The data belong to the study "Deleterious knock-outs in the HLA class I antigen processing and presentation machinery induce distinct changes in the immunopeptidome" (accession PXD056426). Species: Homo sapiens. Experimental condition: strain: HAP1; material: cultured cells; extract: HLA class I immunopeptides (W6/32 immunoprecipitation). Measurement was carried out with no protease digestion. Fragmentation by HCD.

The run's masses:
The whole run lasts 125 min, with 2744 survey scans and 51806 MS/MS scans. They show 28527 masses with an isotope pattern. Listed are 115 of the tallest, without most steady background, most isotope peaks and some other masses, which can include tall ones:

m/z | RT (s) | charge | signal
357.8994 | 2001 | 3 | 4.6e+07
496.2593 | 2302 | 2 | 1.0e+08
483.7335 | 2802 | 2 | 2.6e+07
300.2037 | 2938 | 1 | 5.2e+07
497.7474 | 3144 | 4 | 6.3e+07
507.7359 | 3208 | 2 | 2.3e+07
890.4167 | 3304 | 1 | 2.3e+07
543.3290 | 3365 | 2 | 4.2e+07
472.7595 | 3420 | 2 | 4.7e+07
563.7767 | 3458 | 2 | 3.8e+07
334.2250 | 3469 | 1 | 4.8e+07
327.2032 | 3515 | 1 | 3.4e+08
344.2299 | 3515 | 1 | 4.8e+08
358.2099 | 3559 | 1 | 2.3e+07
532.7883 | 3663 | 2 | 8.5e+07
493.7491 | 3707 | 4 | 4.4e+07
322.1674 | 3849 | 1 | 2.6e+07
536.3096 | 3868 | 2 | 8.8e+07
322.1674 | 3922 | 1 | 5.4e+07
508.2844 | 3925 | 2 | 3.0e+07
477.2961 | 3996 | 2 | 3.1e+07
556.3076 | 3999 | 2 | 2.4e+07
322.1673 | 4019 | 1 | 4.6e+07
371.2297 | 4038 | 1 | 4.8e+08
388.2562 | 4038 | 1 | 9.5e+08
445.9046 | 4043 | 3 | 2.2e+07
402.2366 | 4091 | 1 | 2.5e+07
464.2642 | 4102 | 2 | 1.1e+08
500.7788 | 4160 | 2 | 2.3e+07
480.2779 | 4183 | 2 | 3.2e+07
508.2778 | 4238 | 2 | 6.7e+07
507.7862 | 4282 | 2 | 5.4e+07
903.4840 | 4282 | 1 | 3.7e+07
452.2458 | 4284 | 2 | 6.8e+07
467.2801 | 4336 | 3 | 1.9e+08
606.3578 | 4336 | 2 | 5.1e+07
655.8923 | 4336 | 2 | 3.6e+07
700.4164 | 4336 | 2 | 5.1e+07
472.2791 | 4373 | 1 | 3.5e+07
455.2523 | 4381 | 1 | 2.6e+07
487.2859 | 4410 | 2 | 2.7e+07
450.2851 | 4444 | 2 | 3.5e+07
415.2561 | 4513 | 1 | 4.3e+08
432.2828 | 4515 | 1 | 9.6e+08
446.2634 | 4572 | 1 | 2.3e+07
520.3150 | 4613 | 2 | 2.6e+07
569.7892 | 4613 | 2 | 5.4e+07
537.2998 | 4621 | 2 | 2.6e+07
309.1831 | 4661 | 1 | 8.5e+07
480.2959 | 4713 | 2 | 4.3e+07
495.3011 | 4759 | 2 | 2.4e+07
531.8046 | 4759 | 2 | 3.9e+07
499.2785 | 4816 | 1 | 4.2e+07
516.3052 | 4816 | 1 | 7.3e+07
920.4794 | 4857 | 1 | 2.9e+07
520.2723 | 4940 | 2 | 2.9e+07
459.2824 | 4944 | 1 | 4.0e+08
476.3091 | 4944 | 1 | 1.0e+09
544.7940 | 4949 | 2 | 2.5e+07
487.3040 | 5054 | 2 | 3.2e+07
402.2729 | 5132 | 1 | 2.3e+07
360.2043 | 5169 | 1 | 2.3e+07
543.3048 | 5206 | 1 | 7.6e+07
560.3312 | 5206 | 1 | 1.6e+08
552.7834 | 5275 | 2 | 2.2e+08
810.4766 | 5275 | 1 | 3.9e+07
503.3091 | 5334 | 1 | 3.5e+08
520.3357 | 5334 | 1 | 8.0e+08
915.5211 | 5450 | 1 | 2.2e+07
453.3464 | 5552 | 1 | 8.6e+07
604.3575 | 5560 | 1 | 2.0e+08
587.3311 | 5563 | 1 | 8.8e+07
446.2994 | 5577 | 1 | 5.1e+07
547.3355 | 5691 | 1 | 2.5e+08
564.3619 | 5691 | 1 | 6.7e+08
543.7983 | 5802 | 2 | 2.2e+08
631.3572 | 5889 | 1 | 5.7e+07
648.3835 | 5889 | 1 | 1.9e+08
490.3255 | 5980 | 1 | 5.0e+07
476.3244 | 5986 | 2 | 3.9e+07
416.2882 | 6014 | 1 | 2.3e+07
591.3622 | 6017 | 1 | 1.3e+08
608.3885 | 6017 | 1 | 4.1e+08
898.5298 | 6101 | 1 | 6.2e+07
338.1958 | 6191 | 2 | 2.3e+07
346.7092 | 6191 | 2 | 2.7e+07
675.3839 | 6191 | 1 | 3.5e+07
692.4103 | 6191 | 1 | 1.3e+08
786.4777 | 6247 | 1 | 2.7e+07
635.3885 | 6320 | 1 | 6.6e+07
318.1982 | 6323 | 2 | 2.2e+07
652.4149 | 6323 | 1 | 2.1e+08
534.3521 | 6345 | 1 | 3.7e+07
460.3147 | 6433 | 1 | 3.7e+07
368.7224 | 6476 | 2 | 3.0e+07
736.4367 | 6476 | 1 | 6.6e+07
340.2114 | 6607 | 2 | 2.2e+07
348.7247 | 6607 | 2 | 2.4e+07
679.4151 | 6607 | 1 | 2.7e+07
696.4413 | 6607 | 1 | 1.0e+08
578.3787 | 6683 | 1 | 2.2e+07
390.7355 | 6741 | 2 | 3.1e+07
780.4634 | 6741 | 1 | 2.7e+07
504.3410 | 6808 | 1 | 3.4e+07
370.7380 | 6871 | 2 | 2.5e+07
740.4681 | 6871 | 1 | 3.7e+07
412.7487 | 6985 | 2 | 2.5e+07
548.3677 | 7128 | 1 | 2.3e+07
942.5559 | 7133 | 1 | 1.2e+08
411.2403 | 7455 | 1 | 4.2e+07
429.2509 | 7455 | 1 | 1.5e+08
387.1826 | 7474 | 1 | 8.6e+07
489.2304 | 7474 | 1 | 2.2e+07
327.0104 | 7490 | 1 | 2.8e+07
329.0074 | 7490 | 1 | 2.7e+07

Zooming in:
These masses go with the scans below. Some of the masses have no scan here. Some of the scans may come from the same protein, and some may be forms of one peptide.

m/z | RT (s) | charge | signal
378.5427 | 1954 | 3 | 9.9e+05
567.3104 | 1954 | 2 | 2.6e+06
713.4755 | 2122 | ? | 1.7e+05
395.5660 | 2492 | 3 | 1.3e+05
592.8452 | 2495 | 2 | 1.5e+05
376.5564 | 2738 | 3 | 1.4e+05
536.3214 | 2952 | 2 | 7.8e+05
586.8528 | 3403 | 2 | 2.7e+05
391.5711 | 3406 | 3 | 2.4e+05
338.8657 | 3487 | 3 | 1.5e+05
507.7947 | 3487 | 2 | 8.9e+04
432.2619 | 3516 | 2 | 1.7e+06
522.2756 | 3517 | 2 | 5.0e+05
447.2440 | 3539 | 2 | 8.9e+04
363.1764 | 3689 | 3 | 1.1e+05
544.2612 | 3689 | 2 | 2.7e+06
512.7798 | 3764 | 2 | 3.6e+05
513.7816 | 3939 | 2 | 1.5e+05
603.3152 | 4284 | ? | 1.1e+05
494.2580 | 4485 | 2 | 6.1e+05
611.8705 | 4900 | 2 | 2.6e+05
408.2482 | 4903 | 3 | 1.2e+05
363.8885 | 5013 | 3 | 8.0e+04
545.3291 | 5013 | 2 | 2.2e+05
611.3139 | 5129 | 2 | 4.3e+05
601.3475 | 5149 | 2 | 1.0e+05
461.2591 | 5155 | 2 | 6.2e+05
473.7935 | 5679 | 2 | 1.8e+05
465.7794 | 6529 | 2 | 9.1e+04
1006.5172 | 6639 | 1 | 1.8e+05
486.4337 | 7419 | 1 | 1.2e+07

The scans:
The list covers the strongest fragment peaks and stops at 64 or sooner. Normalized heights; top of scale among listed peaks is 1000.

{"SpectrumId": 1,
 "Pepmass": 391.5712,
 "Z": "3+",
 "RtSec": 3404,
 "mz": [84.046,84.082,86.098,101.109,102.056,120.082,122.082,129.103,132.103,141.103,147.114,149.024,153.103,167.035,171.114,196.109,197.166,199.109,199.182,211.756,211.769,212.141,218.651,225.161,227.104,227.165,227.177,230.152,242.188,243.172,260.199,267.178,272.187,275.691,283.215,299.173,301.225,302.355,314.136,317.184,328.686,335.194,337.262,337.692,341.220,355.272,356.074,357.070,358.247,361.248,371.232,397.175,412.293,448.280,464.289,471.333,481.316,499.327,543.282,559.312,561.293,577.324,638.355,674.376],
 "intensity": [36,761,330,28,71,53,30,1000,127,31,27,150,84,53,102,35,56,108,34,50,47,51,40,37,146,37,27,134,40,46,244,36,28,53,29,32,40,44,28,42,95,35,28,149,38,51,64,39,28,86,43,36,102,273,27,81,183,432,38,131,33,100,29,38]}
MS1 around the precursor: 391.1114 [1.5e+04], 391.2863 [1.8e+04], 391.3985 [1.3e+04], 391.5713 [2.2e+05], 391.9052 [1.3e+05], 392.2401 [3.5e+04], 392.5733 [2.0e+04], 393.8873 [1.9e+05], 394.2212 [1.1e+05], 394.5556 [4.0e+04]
Best hit: KLLGSPESTKL
Certainty: very strong, 99%
Peak annotations:
| m/z | ion |
|---|---|
| 84.046 | imm(E-H2O) |
| 84.082 | imm(K-NH3) |
| 86.098 | imm(L/I) |
| 101.109 | a1 |
| 102.056 | imm(E) |
| 132.103 | y1 |
| 225.161 | b2-NH3 |
| 242.188 | b2 |
| 243.172 | y2-NH3 |
| 260.199 | y2 |
| 299.173 | int(STK-H2O) |
| 314.136 | int(SPE) |
| 317.184 | int(STK) |
| 328.686 | y6-H2O++ |
| 337.262 | b3-H2O |
| 337.692 | y6++ |
| 355.272 | b3 |
| 361.248 | y3 |
| 371.232 | int(LLGS) |
| 412.293 | b4 |
| 448.280 | y4 |
| 471.333 | a5 |
| 481.316 | b5-H2O |
| 499.327 | b5 |
| 543.282 | int(PESTK) |
| 559.312 | y5-H2O |
| 577.324 | y5 |
| 674.376 | y6 |

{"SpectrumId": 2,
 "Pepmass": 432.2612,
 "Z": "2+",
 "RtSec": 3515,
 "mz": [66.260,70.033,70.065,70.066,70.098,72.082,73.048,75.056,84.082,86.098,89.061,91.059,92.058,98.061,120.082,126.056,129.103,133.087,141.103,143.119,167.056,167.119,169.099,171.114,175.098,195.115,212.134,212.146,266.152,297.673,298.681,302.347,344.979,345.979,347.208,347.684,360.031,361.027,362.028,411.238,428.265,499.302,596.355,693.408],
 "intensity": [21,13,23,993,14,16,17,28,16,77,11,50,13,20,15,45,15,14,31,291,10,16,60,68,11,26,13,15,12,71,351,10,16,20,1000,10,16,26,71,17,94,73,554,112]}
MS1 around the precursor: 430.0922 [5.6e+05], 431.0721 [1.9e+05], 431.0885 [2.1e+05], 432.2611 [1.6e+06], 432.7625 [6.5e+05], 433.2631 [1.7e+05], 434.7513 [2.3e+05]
Best hit: GIPPAPRGV
Certainty: very strong, 98%
Peak annotations:
| m/z | ion |
|---|---|
| 70.065 | imm(P) |
| 72.082 | imm(V) |
| 86.098 | imm(L/I) |
| 141.103 | int(PA-CO) |
| 143.119 | a2 |
| 167.119 | int(PP-CO) |
| 169.099 | int(PA) |
| 171.114 | b2 |
| 195.115 | int(PP) |
| 266.152 | int(PPA) |
| 298.681 | y6++ |
| 347.208 | y7++ |
| 411.238 | y4-NH3 |
| 428.265 | y4 |
| 499.302 | y5 |
| 596.355 | y6 |
| 693.408 | y7 |

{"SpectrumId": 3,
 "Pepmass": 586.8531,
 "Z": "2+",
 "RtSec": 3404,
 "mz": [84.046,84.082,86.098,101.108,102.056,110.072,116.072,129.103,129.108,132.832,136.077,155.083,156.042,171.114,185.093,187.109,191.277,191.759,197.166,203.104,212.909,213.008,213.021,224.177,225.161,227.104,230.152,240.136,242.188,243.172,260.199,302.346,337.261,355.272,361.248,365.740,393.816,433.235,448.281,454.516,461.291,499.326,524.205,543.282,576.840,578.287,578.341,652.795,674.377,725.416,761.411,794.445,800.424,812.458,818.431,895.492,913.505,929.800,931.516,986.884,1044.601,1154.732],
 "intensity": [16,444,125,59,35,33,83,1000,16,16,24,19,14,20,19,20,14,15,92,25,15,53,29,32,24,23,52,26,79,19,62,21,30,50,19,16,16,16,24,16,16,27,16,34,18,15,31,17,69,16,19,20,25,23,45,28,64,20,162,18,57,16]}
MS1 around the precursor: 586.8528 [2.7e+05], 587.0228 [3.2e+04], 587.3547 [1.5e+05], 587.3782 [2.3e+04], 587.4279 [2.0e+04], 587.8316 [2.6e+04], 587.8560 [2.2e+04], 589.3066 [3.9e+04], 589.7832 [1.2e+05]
The same neutral mass as scan 1, in a different charge state and at about the same time. The peaks in common include scan 1's b2, b3, b5, y2, y3, y4 and y6.
Best hit: KLLGSPESTKL
Certainty: very strong, 99%
Peak annotations:
| m/z | ion |
|---|---|
| 84.046 | imm(E-H2O) |
| 84.082 | imm(K-NH3) |
| 86.098 | imm(L/I) |
| 101.108 | a1 |
| 102.056 | imm(E) |
| 224.177 | b2-H2O |
| 225.161 | b2-NH3 |
| 242.188 | b2 |
| 243.172 | y2-NH3 |
| 260.199 | y2 |
| 337.261 | b3-H2O |
| 355.272 | b3 |
| 361.248 | y3 |
| 448.281 | y4 |
| 499.326 | b5 |
| 543.282 | int(PESTK) |
| 578.341 | prec-NH3++ |
| 674.377 | y6 |
| 761.411 | y7 |
| 794.445 | b8-H2O |
| 800.424 | y8-H2O |
| 812.458 | b8 |
| 818.431 | y8 |
| 895.492 | b9-H2O |
| 913.505 | b9 |
| 931.516 | y9 |
| 1044.601 | y10 |

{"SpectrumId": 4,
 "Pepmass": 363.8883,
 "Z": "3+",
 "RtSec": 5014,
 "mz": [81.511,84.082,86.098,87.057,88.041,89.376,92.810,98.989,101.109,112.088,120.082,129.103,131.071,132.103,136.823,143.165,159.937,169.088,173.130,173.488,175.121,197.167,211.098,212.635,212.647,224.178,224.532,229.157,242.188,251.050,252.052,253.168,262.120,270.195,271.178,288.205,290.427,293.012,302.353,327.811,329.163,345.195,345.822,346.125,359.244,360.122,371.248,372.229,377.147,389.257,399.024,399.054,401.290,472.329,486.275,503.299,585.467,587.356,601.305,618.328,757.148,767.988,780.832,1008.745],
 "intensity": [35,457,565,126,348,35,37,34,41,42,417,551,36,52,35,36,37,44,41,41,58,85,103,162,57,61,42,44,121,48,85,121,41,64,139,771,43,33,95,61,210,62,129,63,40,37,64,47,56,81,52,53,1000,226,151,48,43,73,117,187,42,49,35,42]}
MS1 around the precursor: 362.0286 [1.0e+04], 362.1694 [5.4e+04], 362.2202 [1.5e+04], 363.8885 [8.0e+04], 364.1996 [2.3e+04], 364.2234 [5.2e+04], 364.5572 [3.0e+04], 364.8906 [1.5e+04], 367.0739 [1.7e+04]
Best hit: KLFNDAIRL
Certainty: very strong, 99%
Peak annotations:
| m/z | ion |
|---|---|
| 84.082 | imm(K-NH3) |
| 86.098 | imm(L/I) |
| 87.057 | imm(N) |
| 88.041 | imm(D) |
| 101.109 | a1 |
| 112.088 | imm(R-NH3) |
| 120.082 | imm(F) |
| 132.103 | y1 |
| 224.178 | b2-H2O |
| 242.188 | b2 |
| 262.120 | int(FN) |
| 270.195 | y2-H2O |
| 271.178 | y2-NH3 |
| 288.205 | y2 |
| 371.248 | b3-H2O |
| 372.229 | b3-NH3 |
| 377.147 | int(FND) |
| 389.257 | b3 |
| 401.290 | y3 |
| 472.329 | y4 |
| 486.275 | b4-NH3 |
| 503.299 | b4 |
| 587.356 | y5 |
| 601.305 | b5-NH3 |
| 618.328 | b5 |

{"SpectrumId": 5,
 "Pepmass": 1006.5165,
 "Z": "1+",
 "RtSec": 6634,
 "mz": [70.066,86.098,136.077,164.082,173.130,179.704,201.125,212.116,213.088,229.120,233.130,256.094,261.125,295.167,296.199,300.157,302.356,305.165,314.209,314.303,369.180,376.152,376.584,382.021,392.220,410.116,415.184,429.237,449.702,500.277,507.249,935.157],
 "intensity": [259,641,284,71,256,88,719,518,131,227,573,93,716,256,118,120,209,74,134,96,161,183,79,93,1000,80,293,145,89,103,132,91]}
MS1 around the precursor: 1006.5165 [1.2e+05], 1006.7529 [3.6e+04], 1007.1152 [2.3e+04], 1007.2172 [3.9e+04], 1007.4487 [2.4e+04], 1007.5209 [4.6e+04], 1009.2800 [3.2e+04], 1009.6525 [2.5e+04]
Best hit: SLIDADPYL
Certainty: very strong, 99%
Peak annotations:
| m/z | ion |
|---|---|
| 70.066 | imm(P) |
| 86.098 | imm(L/I) |
| 136.077 | imm(Y) |
| 173.130 | a2 |
| 201.125 | b2 |
| 213.088 | int(DP) |
| 229.120 | int(ID) |
| 233.130 | int(PY-CO) |
| 261.125 | int(PY) |
| 295.167 | y2 |
| 300.157 | int(IDA) |
| 314.209 | b3 |
| 376.152 | int(DPY) |
| 392.220 | y3 |
| 415.184 | int(IDAD) |
| 429.237 | b4 |
| 500.277 | b5 |
| 507.249 | y4 |

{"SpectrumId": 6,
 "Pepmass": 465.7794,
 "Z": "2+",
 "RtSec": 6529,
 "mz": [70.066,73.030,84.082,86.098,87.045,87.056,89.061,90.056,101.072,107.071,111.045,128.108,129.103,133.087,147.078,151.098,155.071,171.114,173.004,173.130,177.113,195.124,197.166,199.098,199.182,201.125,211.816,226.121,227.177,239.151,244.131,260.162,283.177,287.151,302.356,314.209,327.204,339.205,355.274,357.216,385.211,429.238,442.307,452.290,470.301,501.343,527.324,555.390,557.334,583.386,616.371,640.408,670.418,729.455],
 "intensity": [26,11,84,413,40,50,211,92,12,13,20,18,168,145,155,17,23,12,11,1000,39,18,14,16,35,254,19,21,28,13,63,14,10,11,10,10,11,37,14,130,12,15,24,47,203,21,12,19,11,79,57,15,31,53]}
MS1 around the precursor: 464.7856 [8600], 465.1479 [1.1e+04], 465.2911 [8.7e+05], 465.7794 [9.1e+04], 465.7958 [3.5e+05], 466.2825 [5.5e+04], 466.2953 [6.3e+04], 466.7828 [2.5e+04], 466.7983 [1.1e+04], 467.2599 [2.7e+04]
Best hit: unidentified

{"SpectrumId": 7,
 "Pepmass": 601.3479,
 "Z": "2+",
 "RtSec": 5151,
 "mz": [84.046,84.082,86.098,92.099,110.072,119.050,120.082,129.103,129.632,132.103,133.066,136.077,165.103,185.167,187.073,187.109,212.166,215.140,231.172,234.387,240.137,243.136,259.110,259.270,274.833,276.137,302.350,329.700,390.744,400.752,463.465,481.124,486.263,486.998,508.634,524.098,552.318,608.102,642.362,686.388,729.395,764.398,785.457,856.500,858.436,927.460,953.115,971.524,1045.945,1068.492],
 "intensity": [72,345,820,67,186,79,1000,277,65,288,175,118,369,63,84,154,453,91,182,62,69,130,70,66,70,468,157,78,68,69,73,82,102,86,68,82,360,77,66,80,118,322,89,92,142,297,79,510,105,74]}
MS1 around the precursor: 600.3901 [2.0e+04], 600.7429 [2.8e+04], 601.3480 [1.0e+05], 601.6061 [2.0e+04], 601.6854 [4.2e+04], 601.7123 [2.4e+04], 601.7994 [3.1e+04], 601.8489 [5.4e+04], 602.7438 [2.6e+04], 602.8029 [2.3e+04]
Best hit: IESRTVVADVL
Certainty: very strong, 99%
Peak annotations:
| m/z | ion |
|---|---|
| 84.046 | imm(E-H2O) |
| 86.098 | imm(L/I) |
| 132.103 | y1 |
| 215.140 | a2 |
| 231.172 | y2 |
| 243.136 | b2 |
| 686.388 | b6 |
| 785.457 | b7 |
| 856.500 | b8 |
| 971.524 | b9 |

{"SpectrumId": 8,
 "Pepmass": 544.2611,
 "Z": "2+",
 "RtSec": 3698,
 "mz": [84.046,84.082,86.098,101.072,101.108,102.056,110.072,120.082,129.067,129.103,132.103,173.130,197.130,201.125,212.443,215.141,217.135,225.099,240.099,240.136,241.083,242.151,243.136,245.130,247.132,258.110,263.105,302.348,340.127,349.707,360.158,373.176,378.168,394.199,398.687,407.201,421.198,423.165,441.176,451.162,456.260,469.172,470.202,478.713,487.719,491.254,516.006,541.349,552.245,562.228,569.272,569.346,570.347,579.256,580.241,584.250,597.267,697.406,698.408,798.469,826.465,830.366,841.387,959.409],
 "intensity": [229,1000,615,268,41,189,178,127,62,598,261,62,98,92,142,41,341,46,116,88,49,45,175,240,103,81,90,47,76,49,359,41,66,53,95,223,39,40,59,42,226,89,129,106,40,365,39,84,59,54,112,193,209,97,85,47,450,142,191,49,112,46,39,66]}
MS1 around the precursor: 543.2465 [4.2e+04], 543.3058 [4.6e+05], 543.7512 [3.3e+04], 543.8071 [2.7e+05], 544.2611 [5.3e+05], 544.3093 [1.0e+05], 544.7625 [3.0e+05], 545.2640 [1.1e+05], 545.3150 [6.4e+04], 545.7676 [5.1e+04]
Best hit: KEDSHPFDL
Certainty: very strong, 99%
Peak annotations:
| m/z | ion |
|---|---|
| 84.046 | imm(E-H2O) |
| 84.082 | imm(K-NH3) |
| 86.098 | imm(L/I) |
| 101.108 | a1 |
| 102.056 | imm(E) |
| 110.072 | imm(H) |
| 120.082 | imm(F) |
| 132.103 | y1 |
| 240.136 | b2-H2O |
| 247.132 | y2 |
| 340.127 | int(DSH) |
| 360.158 | int(PFD) |
| 373.176 | b3 |
| 394.199 | y3 |
| 421.198 | b7++ |
| 469.172 | int(EDSH) |
| 470.202 | b8-NH3++ |
| 478.713 | b8++ |
| 491.254 | y4 |
| 569.272 | a5 |
| 579.256 | b5-H2O |
| 580.241 | b5-NH3 |
| 597.267 | b5 |
| 830.366 | y7 |
| 841.387 | b7 |
| 959.409 | y8 |

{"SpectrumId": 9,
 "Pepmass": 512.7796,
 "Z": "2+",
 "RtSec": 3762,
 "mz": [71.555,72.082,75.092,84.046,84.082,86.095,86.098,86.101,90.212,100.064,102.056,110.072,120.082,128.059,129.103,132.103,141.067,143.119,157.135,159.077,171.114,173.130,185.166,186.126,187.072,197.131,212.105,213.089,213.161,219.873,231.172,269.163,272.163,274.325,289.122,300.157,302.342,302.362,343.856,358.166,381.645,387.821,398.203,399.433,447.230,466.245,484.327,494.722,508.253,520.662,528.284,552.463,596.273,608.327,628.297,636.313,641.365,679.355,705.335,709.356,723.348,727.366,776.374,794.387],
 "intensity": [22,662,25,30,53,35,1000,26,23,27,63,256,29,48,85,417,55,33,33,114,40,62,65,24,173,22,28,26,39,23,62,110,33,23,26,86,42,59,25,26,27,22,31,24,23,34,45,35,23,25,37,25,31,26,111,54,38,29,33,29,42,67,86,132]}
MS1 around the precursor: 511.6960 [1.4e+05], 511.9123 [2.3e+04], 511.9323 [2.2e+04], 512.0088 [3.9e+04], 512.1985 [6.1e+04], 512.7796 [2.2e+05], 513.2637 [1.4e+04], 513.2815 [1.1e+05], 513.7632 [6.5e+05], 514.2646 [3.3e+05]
Best hit: GELQHASAVL
Certainty: very strong, 99%
Peak annotations:
| m/z | ion |
|---|---|
| 72.082 | imm(V) |
| 84.046 | imm(E-H2O) |
| 86.098 | imm(L/I) |
| 102.056 | imm(E) |
| 110.072 | imm(H) |
| 132.103 | y1 |
| 143.119 | int(AV-CO) |
| 159.077 | a2 |
| 171.114 | int(AV) |
| 187.072 | b2 |
| 213.161 | y2-H2O |
| 231.172 | y2 |
| 272.163 | a3 |
| 300.157 | b3 |
| 447.230 | b9++ |
| 508.253 | int(ELQH) |
| 636.313 | b6 |
| 705.335 | b7-H2O |
| 723.348 | b7 |
| 776.374 | b8-H2O |
| 794.387 | b8 |

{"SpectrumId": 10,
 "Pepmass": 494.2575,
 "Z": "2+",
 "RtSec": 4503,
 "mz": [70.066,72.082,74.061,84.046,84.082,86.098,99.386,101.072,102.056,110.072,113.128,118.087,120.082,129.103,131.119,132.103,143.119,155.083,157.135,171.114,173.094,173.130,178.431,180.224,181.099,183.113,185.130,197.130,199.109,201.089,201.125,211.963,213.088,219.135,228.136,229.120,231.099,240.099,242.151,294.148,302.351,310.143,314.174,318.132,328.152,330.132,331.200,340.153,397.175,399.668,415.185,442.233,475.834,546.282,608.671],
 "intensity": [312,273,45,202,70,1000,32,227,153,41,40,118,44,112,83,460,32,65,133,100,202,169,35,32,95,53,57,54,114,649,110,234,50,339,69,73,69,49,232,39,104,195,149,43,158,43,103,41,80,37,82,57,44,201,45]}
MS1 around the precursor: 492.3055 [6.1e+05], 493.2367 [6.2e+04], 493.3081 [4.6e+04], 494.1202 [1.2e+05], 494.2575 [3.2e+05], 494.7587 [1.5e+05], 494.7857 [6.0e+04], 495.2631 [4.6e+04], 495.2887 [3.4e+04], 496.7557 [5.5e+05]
Best hit: AELQPTESL
Certainty: very strong, 98%
Peak annotations:
| m/z | ion |
|---|---|
| 70.066 | imm(P) |
| 74.061 | imm(T) |
| 84.046 | imm(E-H2O) |
| 86.098 | imm(L/I) |
| 101.072 | imm(Q) |
| 102.056 | imm(E) |
| 132.103 | y1 |
| 171.114 | int(PT-CO) |
| 173.094 | a2 |
| 181.099 | int(PT-H2O) |
| 199.109 | int(PT) |
| 201.089 | b2 |
| 201.125 | y2-H2O |
| 213.088 | int(TE-H2O) |
| 219.135 | y2 |
| 231.099 | int(TE) |
| 242.151 | int(LQ) |
| 310.143 | int(PTE-H2O) |
| 314.174 | b3 |
| 318.132 | int(TES) |
| 328.152 | int(PTE) |
| 415.185 | int(PTES) |
| 442.233 | b4 |
| 546.282 | y5 |

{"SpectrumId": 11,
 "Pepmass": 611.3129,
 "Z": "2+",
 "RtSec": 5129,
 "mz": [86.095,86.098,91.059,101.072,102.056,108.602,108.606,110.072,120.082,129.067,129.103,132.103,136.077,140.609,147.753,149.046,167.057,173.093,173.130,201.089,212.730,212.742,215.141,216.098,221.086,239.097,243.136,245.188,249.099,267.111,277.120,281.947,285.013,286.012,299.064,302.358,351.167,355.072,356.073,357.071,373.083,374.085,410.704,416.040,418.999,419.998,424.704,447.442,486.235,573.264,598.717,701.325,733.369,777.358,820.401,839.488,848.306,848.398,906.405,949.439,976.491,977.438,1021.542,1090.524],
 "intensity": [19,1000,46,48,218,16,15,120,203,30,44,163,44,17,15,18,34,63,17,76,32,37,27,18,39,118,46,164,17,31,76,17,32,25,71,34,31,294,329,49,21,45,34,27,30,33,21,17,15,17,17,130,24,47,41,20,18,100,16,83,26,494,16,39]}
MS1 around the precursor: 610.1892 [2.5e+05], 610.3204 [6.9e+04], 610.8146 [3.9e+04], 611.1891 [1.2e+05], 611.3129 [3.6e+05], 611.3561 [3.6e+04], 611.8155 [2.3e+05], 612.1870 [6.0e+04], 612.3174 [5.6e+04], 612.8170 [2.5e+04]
Best hit: AEERSQFEIL
Certainty: very strong, 99%
Peak annotations:
| m/z | ion |
|---|---|
| 86.098 | imm(L/I) |
| 101.072 | imm(Q) |
| 102.056 | imm(E) |
| 120.082 | imm(F) |
| 132.103 | y1 |
| 173.093 | a2 |
| 201.089 | b2 |
| 215.141 | int(EI-CO) |
| 216.098 | int(SQ) |
| 243.136 | int(EI) |
| 245.188 | y2 |
| 277.120 | int(FE) |
| 351.167 | b6++ |
| 424.704 | b7++ |
| 486.235 | b4 |
| 573.264 | b5 |
| 701.325 | b6 |
| 820.401 | a7 |
| 848.398 | b7 |
| 949.439 | a8 |
| 977.438 | b8 |
| 1021.542 | y8 |
| 1090.524 | b9 |

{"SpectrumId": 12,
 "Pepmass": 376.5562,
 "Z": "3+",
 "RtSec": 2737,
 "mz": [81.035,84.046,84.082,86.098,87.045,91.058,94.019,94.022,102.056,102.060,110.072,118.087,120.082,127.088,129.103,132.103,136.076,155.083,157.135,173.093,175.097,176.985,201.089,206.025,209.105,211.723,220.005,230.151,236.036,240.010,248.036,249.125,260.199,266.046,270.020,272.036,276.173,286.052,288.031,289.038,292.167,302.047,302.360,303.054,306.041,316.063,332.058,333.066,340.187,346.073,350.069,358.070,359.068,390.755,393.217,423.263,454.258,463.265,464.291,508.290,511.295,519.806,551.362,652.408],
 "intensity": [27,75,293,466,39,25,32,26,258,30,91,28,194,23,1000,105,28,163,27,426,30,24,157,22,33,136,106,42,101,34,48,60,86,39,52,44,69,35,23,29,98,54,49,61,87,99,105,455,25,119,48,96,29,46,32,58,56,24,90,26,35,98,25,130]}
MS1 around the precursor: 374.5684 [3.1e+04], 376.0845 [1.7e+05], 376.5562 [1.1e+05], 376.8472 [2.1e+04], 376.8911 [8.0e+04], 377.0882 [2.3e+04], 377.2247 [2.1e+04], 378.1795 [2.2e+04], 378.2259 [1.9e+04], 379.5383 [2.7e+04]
Best hit: AEFKTKYKL
Certainty: very strong, 99%
Peak annotations:
| m/z | ion |
|---|---|
| 84.046 | imm(E-H2O) |
| 84.082 | imm(K-NH3) |
| 86.098 | imm(L/I) |
| 102.056 | imm(E) |
| 120.082 | imm(F) |
| 132.103 | y1 |
| 136.076 | imm(Y) |
| 173.093 | a2 |
| 201.089 | b2 |
| 260.199 | y2 |
| 390.755 | y6++ |
| 393.217 | int(TKY) |
| 423.263 | y3 |
| 464.291 | y7++ |
| 519.806 | y8-H2O++ |
| 551.362 | y4 |
| 652.408 | y5 |

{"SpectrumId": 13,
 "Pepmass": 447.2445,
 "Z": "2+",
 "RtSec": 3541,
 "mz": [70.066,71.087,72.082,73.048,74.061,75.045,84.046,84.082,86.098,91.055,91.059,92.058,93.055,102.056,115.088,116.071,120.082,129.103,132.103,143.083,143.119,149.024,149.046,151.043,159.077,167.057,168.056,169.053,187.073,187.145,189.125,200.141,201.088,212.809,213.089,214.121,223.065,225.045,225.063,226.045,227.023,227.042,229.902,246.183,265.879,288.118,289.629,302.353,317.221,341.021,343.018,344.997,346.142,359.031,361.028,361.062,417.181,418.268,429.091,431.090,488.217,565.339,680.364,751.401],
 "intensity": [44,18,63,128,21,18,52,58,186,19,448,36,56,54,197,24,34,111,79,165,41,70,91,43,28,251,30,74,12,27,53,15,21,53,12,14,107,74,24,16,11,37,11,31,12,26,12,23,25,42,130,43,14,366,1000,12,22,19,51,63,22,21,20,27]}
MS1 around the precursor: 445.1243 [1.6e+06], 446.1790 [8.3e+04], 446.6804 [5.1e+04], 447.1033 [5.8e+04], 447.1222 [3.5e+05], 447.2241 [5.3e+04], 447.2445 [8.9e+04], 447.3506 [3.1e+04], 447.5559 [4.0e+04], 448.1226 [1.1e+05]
Best hit: AAADFTAKV
Certainty: strong, 90%
Peak annotations:
| m/z | ion |
|---|---|
| 72.082 | imm(V) |
| 74.061 | imm(T) |
| 84.082 | imm(K-NH3) |
| 115.088 | a2 |
| 120.082 | imm(F) |
| 143.083 | b2 |
| 214.121 | b3 |
| 246.183 | y2 |
| 317.221 | y3 |
| 418.268 | y4 |
| 565.339 | y5 |
| 680.364 | y6 |
| 751.401 | y7 |

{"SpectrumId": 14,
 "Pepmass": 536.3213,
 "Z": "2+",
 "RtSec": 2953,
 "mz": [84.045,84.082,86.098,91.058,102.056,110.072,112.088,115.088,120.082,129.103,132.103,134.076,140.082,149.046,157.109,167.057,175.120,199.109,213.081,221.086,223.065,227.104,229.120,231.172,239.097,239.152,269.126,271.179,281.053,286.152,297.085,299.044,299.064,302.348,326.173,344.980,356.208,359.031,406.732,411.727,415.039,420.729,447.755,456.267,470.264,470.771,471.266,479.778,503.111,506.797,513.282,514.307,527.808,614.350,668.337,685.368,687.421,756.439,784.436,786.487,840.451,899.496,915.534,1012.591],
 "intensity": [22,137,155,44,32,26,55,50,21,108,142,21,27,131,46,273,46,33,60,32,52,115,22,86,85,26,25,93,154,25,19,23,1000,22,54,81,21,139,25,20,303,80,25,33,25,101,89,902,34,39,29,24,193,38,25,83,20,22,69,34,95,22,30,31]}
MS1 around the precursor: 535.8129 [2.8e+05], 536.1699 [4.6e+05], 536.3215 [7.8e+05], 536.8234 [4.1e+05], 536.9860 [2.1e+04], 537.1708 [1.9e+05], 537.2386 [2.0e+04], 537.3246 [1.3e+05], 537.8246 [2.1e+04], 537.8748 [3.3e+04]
Best hit: REVQTAVRL
Certainty: very strong, 99%
Peak annotations:
| m/z | ion |
|---|---|
| 84.045 | imm(E-H2O) |
| 86.098 | imm(L/I) |
| 102.056 | imm(E) |
| 112.088 | imm(R-NH3) |
| 132.103 | y1 |
| 269.126 | b2-NH3 |
| 271.179 | y2-NH3 |
| 286.152 | b2 |
| 470.771 | b8++ |
| 513.282 | b4 |
| 527.808 | prec-NH3++ |
| 668.337 | b6-NH3 |
| 685.368 | b6 |
| 687.421 | y6 |
| 756.439 | a7 |
| 784.436 | b7 |
| 786.487 | y7 |
| 915.534 | y8 |

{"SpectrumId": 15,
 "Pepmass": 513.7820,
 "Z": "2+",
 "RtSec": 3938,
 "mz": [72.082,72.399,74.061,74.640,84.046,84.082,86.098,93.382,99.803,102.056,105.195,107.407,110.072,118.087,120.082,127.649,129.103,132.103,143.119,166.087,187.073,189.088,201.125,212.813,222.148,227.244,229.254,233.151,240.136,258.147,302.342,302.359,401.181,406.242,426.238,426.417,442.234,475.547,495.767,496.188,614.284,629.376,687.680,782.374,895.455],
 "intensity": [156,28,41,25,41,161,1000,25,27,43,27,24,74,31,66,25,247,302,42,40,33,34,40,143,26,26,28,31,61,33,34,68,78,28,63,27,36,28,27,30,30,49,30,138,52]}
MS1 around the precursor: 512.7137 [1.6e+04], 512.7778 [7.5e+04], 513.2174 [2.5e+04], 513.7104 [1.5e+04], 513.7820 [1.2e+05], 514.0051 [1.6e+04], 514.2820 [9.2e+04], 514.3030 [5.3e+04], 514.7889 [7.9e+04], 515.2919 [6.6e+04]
Best hit: KEPAPDSGLL
Certainty: strong, 90%
Peak annotations:
| m/z | ion |
|---|---|
| 84.046 | imm(E-H2O) |
| 84.082 | imm(K-NH3) |
| 86.098 | imm(L/I) |
| 102.056 | imm(E) |
| 132.103 | y1 |
| 240.136 | b2-H2O |
| 258.147 | b2 |
| 426.238 | b4 |
| 782.374 | b8 |
| 895.455 | b9 |

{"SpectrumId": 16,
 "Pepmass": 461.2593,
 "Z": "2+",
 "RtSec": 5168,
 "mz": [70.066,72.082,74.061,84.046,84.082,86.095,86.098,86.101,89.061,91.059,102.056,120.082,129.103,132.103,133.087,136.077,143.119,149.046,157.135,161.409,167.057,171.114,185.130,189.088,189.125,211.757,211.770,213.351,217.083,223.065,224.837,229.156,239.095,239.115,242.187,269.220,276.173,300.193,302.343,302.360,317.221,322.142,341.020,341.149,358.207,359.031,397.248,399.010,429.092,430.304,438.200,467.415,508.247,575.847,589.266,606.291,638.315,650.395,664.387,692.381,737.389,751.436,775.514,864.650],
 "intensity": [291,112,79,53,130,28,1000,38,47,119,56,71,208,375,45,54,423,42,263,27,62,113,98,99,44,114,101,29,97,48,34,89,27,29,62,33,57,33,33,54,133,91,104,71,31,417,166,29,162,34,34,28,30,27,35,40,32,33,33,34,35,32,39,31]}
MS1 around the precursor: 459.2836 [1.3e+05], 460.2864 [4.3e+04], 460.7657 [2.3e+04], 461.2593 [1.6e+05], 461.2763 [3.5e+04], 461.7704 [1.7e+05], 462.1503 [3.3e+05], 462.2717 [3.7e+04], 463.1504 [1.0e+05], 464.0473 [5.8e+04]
Best hit: ALPENPPAI
Certainty: weak, 55%
Not ruled out: something unlisted [weak, 45%]
Peak annotations:
| m/z | ion |
|---|---|
| 70.066 | imm(P) |
| 84.046 | imm(E-H2O) |
| 86.098 | imm(L/I) |
| 102.056 | imm(E) |
| 132.103 | y1 |
| 157.135 | a2 |
| 185.130 | b2 |
| 300.193 | y3 |
| 341.149 | int(PEN) |
| 397.248 | y4 |
| 438.200 | int(PENP) |
| 508.247 | b5-NH3 |
| 606.291 | int(PENPPA) |
| 737.389 | y7 |

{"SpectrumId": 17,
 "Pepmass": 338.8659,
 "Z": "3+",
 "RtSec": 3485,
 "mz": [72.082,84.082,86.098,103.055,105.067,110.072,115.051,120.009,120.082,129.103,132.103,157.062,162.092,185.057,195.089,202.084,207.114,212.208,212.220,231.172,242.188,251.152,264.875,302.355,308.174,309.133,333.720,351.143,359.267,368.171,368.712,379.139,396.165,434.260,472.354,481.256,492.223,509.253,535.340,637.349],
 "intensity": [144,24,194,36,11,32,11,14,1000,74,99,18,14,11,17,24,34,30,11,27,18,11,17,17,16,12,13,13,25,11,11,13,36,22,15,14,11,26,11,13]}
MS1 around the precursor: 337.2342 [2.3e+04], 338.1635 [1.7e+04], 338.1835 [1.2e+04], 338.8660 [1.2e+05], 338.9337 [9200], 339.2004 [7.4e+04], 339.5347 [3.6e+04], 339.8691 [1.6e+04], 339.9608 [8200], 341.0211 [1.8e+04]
Best hit: FSNGHIKVL
Certainty: very strong, 99%
Peak annotations:
| m/z | ion |
|---|---|
| 72.082 | imm(V) |
| 84.082 | imm(K-NH3) |
| 86.098 | imm(L/I) |
| 110.072 | imm(H) |
| 120.082 | imm(F) |
| 132.103 | y1 |
| 195.089 | int(GH) |
| 202.084 | int(SN) |
| 207.114 | a2 |
| 231.172 | y2 |
| 242.188 | int(IK) |
| 251.152 | int(HI) |
| 308.174 | int(GHI) |
| 309.133 | int(NGH) |
| 333.720 | y6++ |
| 359.267 | y3 |
| 396.165 | int(SNGH) |
| 434.260 | y8++ |
| 472.354 | y4 |

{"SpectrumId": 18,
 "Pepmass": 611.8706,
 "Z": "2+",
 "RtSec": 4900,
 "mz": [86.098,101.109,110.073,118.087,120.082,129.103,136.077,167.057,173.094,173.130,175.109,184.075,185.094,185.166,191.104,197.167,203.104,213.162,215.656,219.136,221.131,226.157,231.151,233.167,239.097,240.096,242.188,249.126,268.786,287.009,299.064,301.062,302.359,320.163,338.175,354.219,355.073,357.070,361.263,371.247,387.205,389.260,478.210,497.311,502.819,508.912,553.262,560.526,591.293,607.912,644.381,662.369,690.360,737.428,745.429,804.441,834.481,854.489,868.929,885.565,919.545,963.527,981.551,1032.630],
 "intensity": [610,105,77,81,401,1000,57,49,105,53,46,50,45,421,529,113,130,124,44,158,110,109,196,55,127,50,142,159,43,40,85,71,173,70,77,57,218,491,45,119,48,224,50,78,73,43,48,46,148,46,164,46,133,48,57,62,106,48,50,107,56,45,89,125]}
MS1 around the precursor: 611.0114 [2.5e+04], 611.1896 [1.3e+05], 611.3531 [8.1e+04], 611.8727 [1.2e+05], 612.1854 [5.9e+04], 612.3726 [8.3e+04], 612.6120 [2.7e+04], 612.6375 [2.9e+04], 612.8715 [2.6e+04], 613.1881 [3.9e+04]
Best hit: KLFPKGTIFTA
Certainty: very strong, 99%
Peak annotations:
| m/z | ion |
|---|---|
| 86.098 | imm(L/I) |
| 101.109 | a1 |
| 120.082 | imm(F) |
| 173.094 | y2-H2O |
| 191.104 | y2 |
| 242.188 | b2 |
| 320.163 | y3-H2O |
| 338.175 | y3 |
| 361.263 | a3 |
| 371.247 | b3-H2O |
| 389.260 | b3 |
| 497.311 | int(PKGTI) |
| 644.381 | int(PKGTIF) |
| 737.428 | y7 |
| 834.481 | y8 |
| 885.565 | b8 |
| 981.551 | y9 |
| 1032.630 | b9 |

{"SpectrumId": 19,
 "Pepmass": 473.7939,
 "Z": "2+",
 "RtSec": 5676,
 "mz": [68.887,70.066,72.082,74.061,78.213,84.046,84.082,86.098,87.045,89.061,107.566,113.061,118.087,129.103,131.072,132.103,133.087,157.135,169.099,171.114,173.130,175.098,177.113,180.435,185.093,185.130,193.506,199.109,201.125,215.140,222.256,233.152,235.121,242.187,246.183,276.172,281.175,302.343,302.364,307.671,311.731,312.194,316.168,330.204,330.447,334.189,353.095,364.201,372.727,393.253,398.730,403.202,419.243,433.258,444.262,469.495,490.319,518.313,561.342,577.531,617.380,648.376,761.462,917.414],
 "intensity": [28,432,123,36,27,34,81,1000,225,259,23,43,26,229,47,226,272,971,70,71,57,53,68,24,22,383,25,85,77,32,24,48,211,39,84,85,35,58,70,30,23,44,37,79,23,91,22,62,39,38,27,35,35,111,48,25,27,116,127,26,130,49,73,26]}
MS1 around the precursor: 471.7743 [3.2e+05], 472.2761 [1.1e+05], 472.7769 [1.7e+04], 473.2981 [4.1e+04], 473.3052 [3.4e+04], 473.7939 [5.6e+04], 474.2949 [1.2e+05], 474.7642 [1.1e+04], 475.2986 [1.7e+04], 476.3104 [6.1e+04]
Best hit: ALPHVVPTL
Certainty: very strong, 98%
Peak annotations:
| m/z | ion |
|---|---|
| 70.066 | imm(P) |
| 72.082 | imm(V) |
| 74.061 | imm(T) |
| 86.098 | imm(L/I) |
| 132.103 | y1 |
| 157.135 | a2 |
| 171.114 | int(PT-CO) |
| 185.130 | b2 |
| 199.109 | int(PT) |
| 215.140 | y2-H2O |
| 233.152 | y2 |
| 235.121 | int(PH) |
| 312.194 | y3-H2O |
| 330.204 | y3 |
| 334.189 | int(PHV) |
| 372.727 | y7-H2O++ |
| 419.243 | b4 |
| 433.258 | int(PHVV) |
| 490.319 | a5 |
| 518.313 | b5 |
| 617.380 | b6 |

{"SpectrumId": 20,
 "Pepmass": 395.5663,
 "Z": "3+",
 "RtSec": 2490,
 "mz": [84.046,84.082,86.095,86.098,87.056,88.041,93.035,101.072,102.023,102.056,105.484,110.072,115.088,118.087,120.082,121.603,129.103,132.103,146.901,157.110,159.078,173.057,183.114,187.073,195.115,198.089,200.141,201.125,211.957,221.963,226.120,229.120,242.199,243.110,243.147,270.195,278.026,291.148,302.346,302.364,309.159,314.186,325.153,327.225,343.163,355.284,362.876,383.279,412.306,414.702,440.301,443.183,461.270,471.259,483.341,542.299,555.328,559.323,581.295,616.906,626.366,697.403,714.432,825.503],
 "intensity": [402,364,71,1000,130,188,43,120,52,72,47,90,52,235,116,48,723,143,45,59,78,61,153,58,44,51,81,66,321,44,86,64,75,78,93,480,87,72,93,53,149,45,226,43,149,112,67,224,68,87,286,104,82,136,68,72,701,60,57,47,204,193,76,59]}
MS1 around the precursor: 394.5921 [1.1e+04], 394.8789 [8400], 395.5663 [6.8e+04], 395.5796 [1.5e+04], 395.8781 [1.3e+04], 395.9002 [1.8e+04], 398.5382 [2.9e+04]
Best hit: RLIGDAAKNQV
Certainty: very strong, 99%
Peak annotations:
| m/z | ion |
|---|---|
| 84.046 | imm(Q-NH3) |
| 84.082 | imm(K-NH3) |
| 86.098 | imm(L/I) |
| 87.056 | imm(N) |
| 88.041 | imm(D) |
| 101.072 | imm(Q) |
| 118.087 | y1 |
| 159.078 | int(DA-CO) |
| 173.057 | int(GD) |
| 187.073 | int(DA) |
| 200.141 | int(AK) |
| 229.120 | y2-NH3 |
| 242.199 | a2 |
| 243.110 | int(NQ) |
| 243.147 | int(KN) |
| 270.195 | b2 |
| 314.186 | int(AKN) |
| 343.163 | y3-NH3 |
| 355.284 | a3 |
| 383.279 | b3 |
| 412.306 | a4 |
| 440.301 | b4 |
| 461.270 | b9-H2O++ |
| 471.259 | y4-NH3 |
| 542.299 | y5-NH3 |
| 555.328 | b5 |
| 559.323 | y5 |
| 626.366 | b6 |
| 697.403 | b7 |
| 825.503 | b8 |

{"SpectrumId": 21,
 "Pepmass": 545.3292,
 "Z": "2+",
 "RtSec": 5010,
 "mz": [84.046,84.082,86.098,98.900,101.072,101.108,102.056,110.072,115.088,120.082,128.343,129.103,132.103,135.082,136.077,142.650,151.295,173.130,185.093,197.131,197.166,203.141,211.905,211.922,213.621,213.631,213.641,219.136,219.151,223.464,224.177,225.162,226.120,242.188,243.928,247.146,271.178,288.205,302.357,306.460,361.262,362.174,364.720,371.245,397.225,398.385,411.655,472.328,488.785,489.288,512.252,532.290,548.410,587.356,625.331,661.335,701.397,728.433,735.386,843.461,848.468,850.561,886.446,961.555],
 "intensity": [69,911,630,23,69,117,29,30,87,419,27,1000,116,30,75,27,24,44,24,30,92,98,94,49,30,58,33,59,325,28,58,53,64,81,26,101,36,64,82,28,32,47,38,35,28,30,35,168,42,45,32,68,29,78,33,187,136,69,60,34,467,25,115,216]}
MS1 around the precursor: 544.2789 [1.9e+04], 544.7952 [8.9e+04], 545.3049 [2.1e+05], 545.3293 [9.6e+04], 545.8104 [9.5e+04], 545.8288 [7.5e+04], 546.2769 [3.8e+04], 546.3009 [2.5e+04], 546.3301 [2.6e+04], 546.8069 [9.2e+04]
The same neutral mass as scan 4, in a different charge state and at about the same time. The peaks in common include scan 4's b2, y1, y2, y4 and y5.
Best hit: KLFNDAIRL
Certainty: very strong, 99%
Peak annotations:
| m/z | ion |
|---|---|
| 84.082 | imm(K-NH3) |
| 86.098 | imm(L/I) |
| 101.108 | a1 |
| 120.082 | imm(F) |
| 132.103 | y1 |
| 224.177 | b2-H2O |
| 225.162 | b2-NH3 |
| 242.188 | b2 |
| 271.178 | y2-NH3 |
| 288.205 | y2 |
| 361.262 | a3 |
| 371.245 | b3-H2O |
| 472.328 | y4 |
| 587.356 | y5 |
| 701.397 | y6 |
| 848.468 | y7 |
| 961.555 | y8 |

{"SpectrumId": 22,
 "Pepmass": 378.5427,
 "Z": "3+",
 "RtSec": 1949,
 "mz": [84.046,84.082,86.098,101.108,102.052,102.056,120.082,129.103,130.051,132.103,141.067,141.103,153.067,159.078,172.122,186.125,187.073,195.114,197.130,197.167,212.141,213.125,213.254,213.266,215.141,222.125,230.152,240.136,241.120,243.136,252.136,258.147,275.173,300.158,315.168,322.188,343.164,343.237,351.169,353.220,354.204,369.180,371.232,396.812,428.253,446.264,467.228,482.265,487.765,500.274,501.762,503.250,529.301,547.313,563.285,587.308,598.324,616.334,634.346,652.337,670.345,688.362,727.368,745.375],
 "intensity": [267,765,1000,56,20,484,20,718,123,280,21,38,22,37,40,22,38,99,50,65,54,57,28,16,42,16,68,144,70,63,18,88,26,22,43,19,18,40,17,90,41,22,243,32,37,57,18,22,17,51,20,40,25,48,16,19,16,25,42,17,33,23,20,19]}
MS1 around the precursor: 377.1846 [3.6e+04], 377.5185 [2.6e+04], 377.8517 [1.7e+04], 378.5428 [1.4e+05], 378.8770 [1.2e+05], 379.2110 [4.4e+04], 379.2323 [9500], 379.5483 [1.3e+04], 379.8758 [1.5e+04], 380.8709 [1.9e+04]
Best hit: KEIESTKGEL
Certainty: very strong, 99%
Peak annotations:
| m/z | ion |
|---|---|
| 84.046 | imm(E-H2O) |
| 84.082 | imm(K-NH3) |
| 86.098 | imm(L/I) |
| 101.108 | a1 |
| 102.056 | imm(E) |
| 132.103 | y1 |
| 159.078 | int(GE-CO) |
| 186.125 | int(KG) |
| 187.073 | int(GE) |
| 230.152 | a2 |
| 240.136 | b2-H2O |
| 241.120 | b2-NH3 |
| 243.136 | y2-H2O |
| 258.147 | b2 |
| 300.158 | y3-H2O |
| 315.168 | int(KGE) |
| 343.237 | a3 |
| 353.220 | b3-H2O |
| 354.204 | b3-NH3 |
| 371.232 | b3 |
| 428.253 | y4-H2O |
| 446.264 | y4 |
| 482.265 | b4-H2O |
| 500.274 | b4 |
| 501.762 | b9++ |
| 529.301 | y5-H2O |
| 547.313 | y5 |
| 587.308 | b5 |
| 616.334 | y6-H2O |
| 634.346 | y6 |
| 670.345 | b6-H2O |
| 688.362 | b6 |
| 745.375 | y7-H2O |

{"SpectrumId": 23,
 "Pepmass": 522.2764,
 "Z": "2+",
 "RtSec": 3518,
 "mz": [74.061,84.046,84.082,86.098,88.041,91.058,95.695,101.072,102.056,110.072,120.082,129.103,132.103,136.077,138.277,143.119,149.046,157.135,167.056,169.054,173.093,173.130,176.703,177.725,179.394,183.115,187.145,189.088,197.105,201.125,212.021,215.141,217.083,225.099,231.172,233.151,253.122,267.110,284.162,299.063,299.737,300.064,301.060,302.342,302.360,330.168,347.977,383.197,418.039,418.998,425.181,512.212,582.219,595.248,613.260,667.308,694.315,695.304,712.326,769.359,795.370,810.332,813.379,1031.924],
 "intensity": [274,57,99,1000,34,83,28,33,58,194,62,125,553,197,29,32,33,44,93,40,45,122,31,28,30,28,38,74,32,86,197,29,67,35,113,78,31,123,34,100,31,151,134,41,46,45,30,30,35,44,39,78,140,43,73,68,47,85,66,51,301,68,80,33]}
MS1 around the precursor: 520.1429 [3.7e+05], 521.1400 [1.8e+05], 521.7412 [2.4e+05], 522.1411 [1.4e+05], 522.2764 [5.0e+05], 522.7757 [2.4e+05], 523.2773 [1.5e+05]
Best hit: AESHSTVTVL
Certainty: very strong, 99%
Peak annotations:
| m/z | ion |
|---|---|
| 74.061 | imm(T) |
| 84.046 | imm(E-H2O) |
| 86.098 | imm(L/I) |
| 102.056 | imm(E) |
| 110.072 | imm(H) |
| 132.103 | y1 |
| 173.093 | a2 |
| 173.130 | int(TV-CO) |
| 183.115 | int(TV-H2O) |
| 189.088 | int(ST) |
| 197.105 | int(SH-CO) |
| 201.125 | int(TV) |
| 217.083 | int(ES) |
| 225.099 | int(SH) |
| 231.172 | y2 |
| 425.181 | b4 |
| 512.212 | b5 |
| 595.248 | b6-H2O |
| 613.260 | b6 |
| 694.315 | b7-H2O |
| 712.326 | b7 |
| 795.370 | b8-H2O |
| 813.379 | b8 |

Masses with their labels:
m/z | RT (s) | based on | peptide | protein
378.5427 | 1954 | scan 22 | KEIESTKGEL | SPDL1
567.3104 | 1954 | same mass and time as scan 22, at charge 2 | KEIESTKGEL | SPDL1
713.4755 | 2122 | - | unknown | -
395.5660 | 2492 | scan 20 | RLIGDAAKNQV | HSPA8 (or a close relative)
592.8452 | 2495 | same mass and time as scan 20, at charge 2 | RLIGDAAKNQV | HSPA8 (or a close relative)
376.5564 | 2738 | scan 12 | AEFKTKYKL | HSPH1
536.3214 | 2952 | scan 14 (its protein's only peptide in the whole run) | REVQTAVRL | H2BC26 (or a close relative) (rests on one peptide)
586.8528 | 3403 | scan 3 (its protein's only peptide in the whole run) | KLLGSPESTKL | RFT1 (rests on one peptide)
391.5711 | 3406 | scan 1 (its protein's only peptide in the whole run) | KLLGSPESTKL | RFT1 (rests on one peptide)
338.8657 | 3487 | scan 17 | FSNGHIKVL | ASCC3
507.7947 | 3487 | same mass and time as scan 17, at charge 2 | FSNGHIKVL | ASCC3
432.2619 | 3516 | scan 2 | GIPPAPRGV | HSPA8 (or a close relative)
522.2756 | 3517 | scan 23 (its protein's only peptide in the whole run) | AESHSTVTVL | IGFBPL1 (rests on one peptide)
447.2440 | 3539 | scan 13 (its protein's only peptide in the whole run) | AAADFTAKV | STRAP (rests on one peptide)
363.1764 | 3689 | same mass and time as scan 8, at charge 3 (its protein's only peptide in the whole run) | KEDSHPFDL | RPA3 (rests on one peptide)
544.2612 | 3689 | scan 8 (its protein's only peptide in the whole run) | KEDSHPFDL | RPA3 (rests on one peptide)
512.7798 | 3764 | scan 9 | GELQHASAVL | BUB1
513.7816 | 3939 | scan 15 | KEPAPDSGLL | ISOC2
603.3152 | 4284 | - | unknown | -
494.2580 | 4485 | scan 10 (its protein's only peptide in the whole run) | AELQPTESL | KANSL2 (rests on one peptide)
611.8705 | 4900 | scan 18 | KLFPKGTIFTA | BUB1
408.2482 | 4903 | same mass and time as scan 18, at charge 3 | KLFPKGTIFTA | BUB1
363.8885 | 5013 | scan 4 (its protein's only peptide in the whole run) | KLFNDAIRL | RABL2A (or a close relative) (rests on one peptide)
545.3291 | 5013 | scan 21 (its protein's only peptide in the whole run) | KLFNDAIRL | RABL2A (or a close relative) (rests on one peptide)
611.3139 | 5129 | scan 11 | AEERSQFEIL | DDX27
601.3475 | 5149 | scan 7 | IESRTVVADVL | MYO10
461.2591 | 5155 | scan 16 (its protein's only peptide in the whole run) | ALPENPPAI (uncertain) | ATP5PD, if the peptide is right (rests on one peptide)
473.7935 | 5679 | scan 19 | ALPHVVPTL | DNAAF5
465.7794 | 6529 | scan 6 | unknown | -
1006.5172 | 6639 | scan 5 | SLIDADPYL | CCNA2
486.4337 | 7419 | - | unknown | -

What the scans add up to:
- Scans 2 and 20: 2 peptides of Heat shock cognate 71 kDa protein (HSPA8, P11142). These scans cover residues 49-59 and 463-471 of its 646 residues. Each could also come from a close relative.
- Scans 9 and 18: 2 peptides of Mitotic checkpoint serine/threonine-protein kinase BUB1 (BUB1, O43683). These scans cover residues 113-122 and 954-964 of its 1085 residues.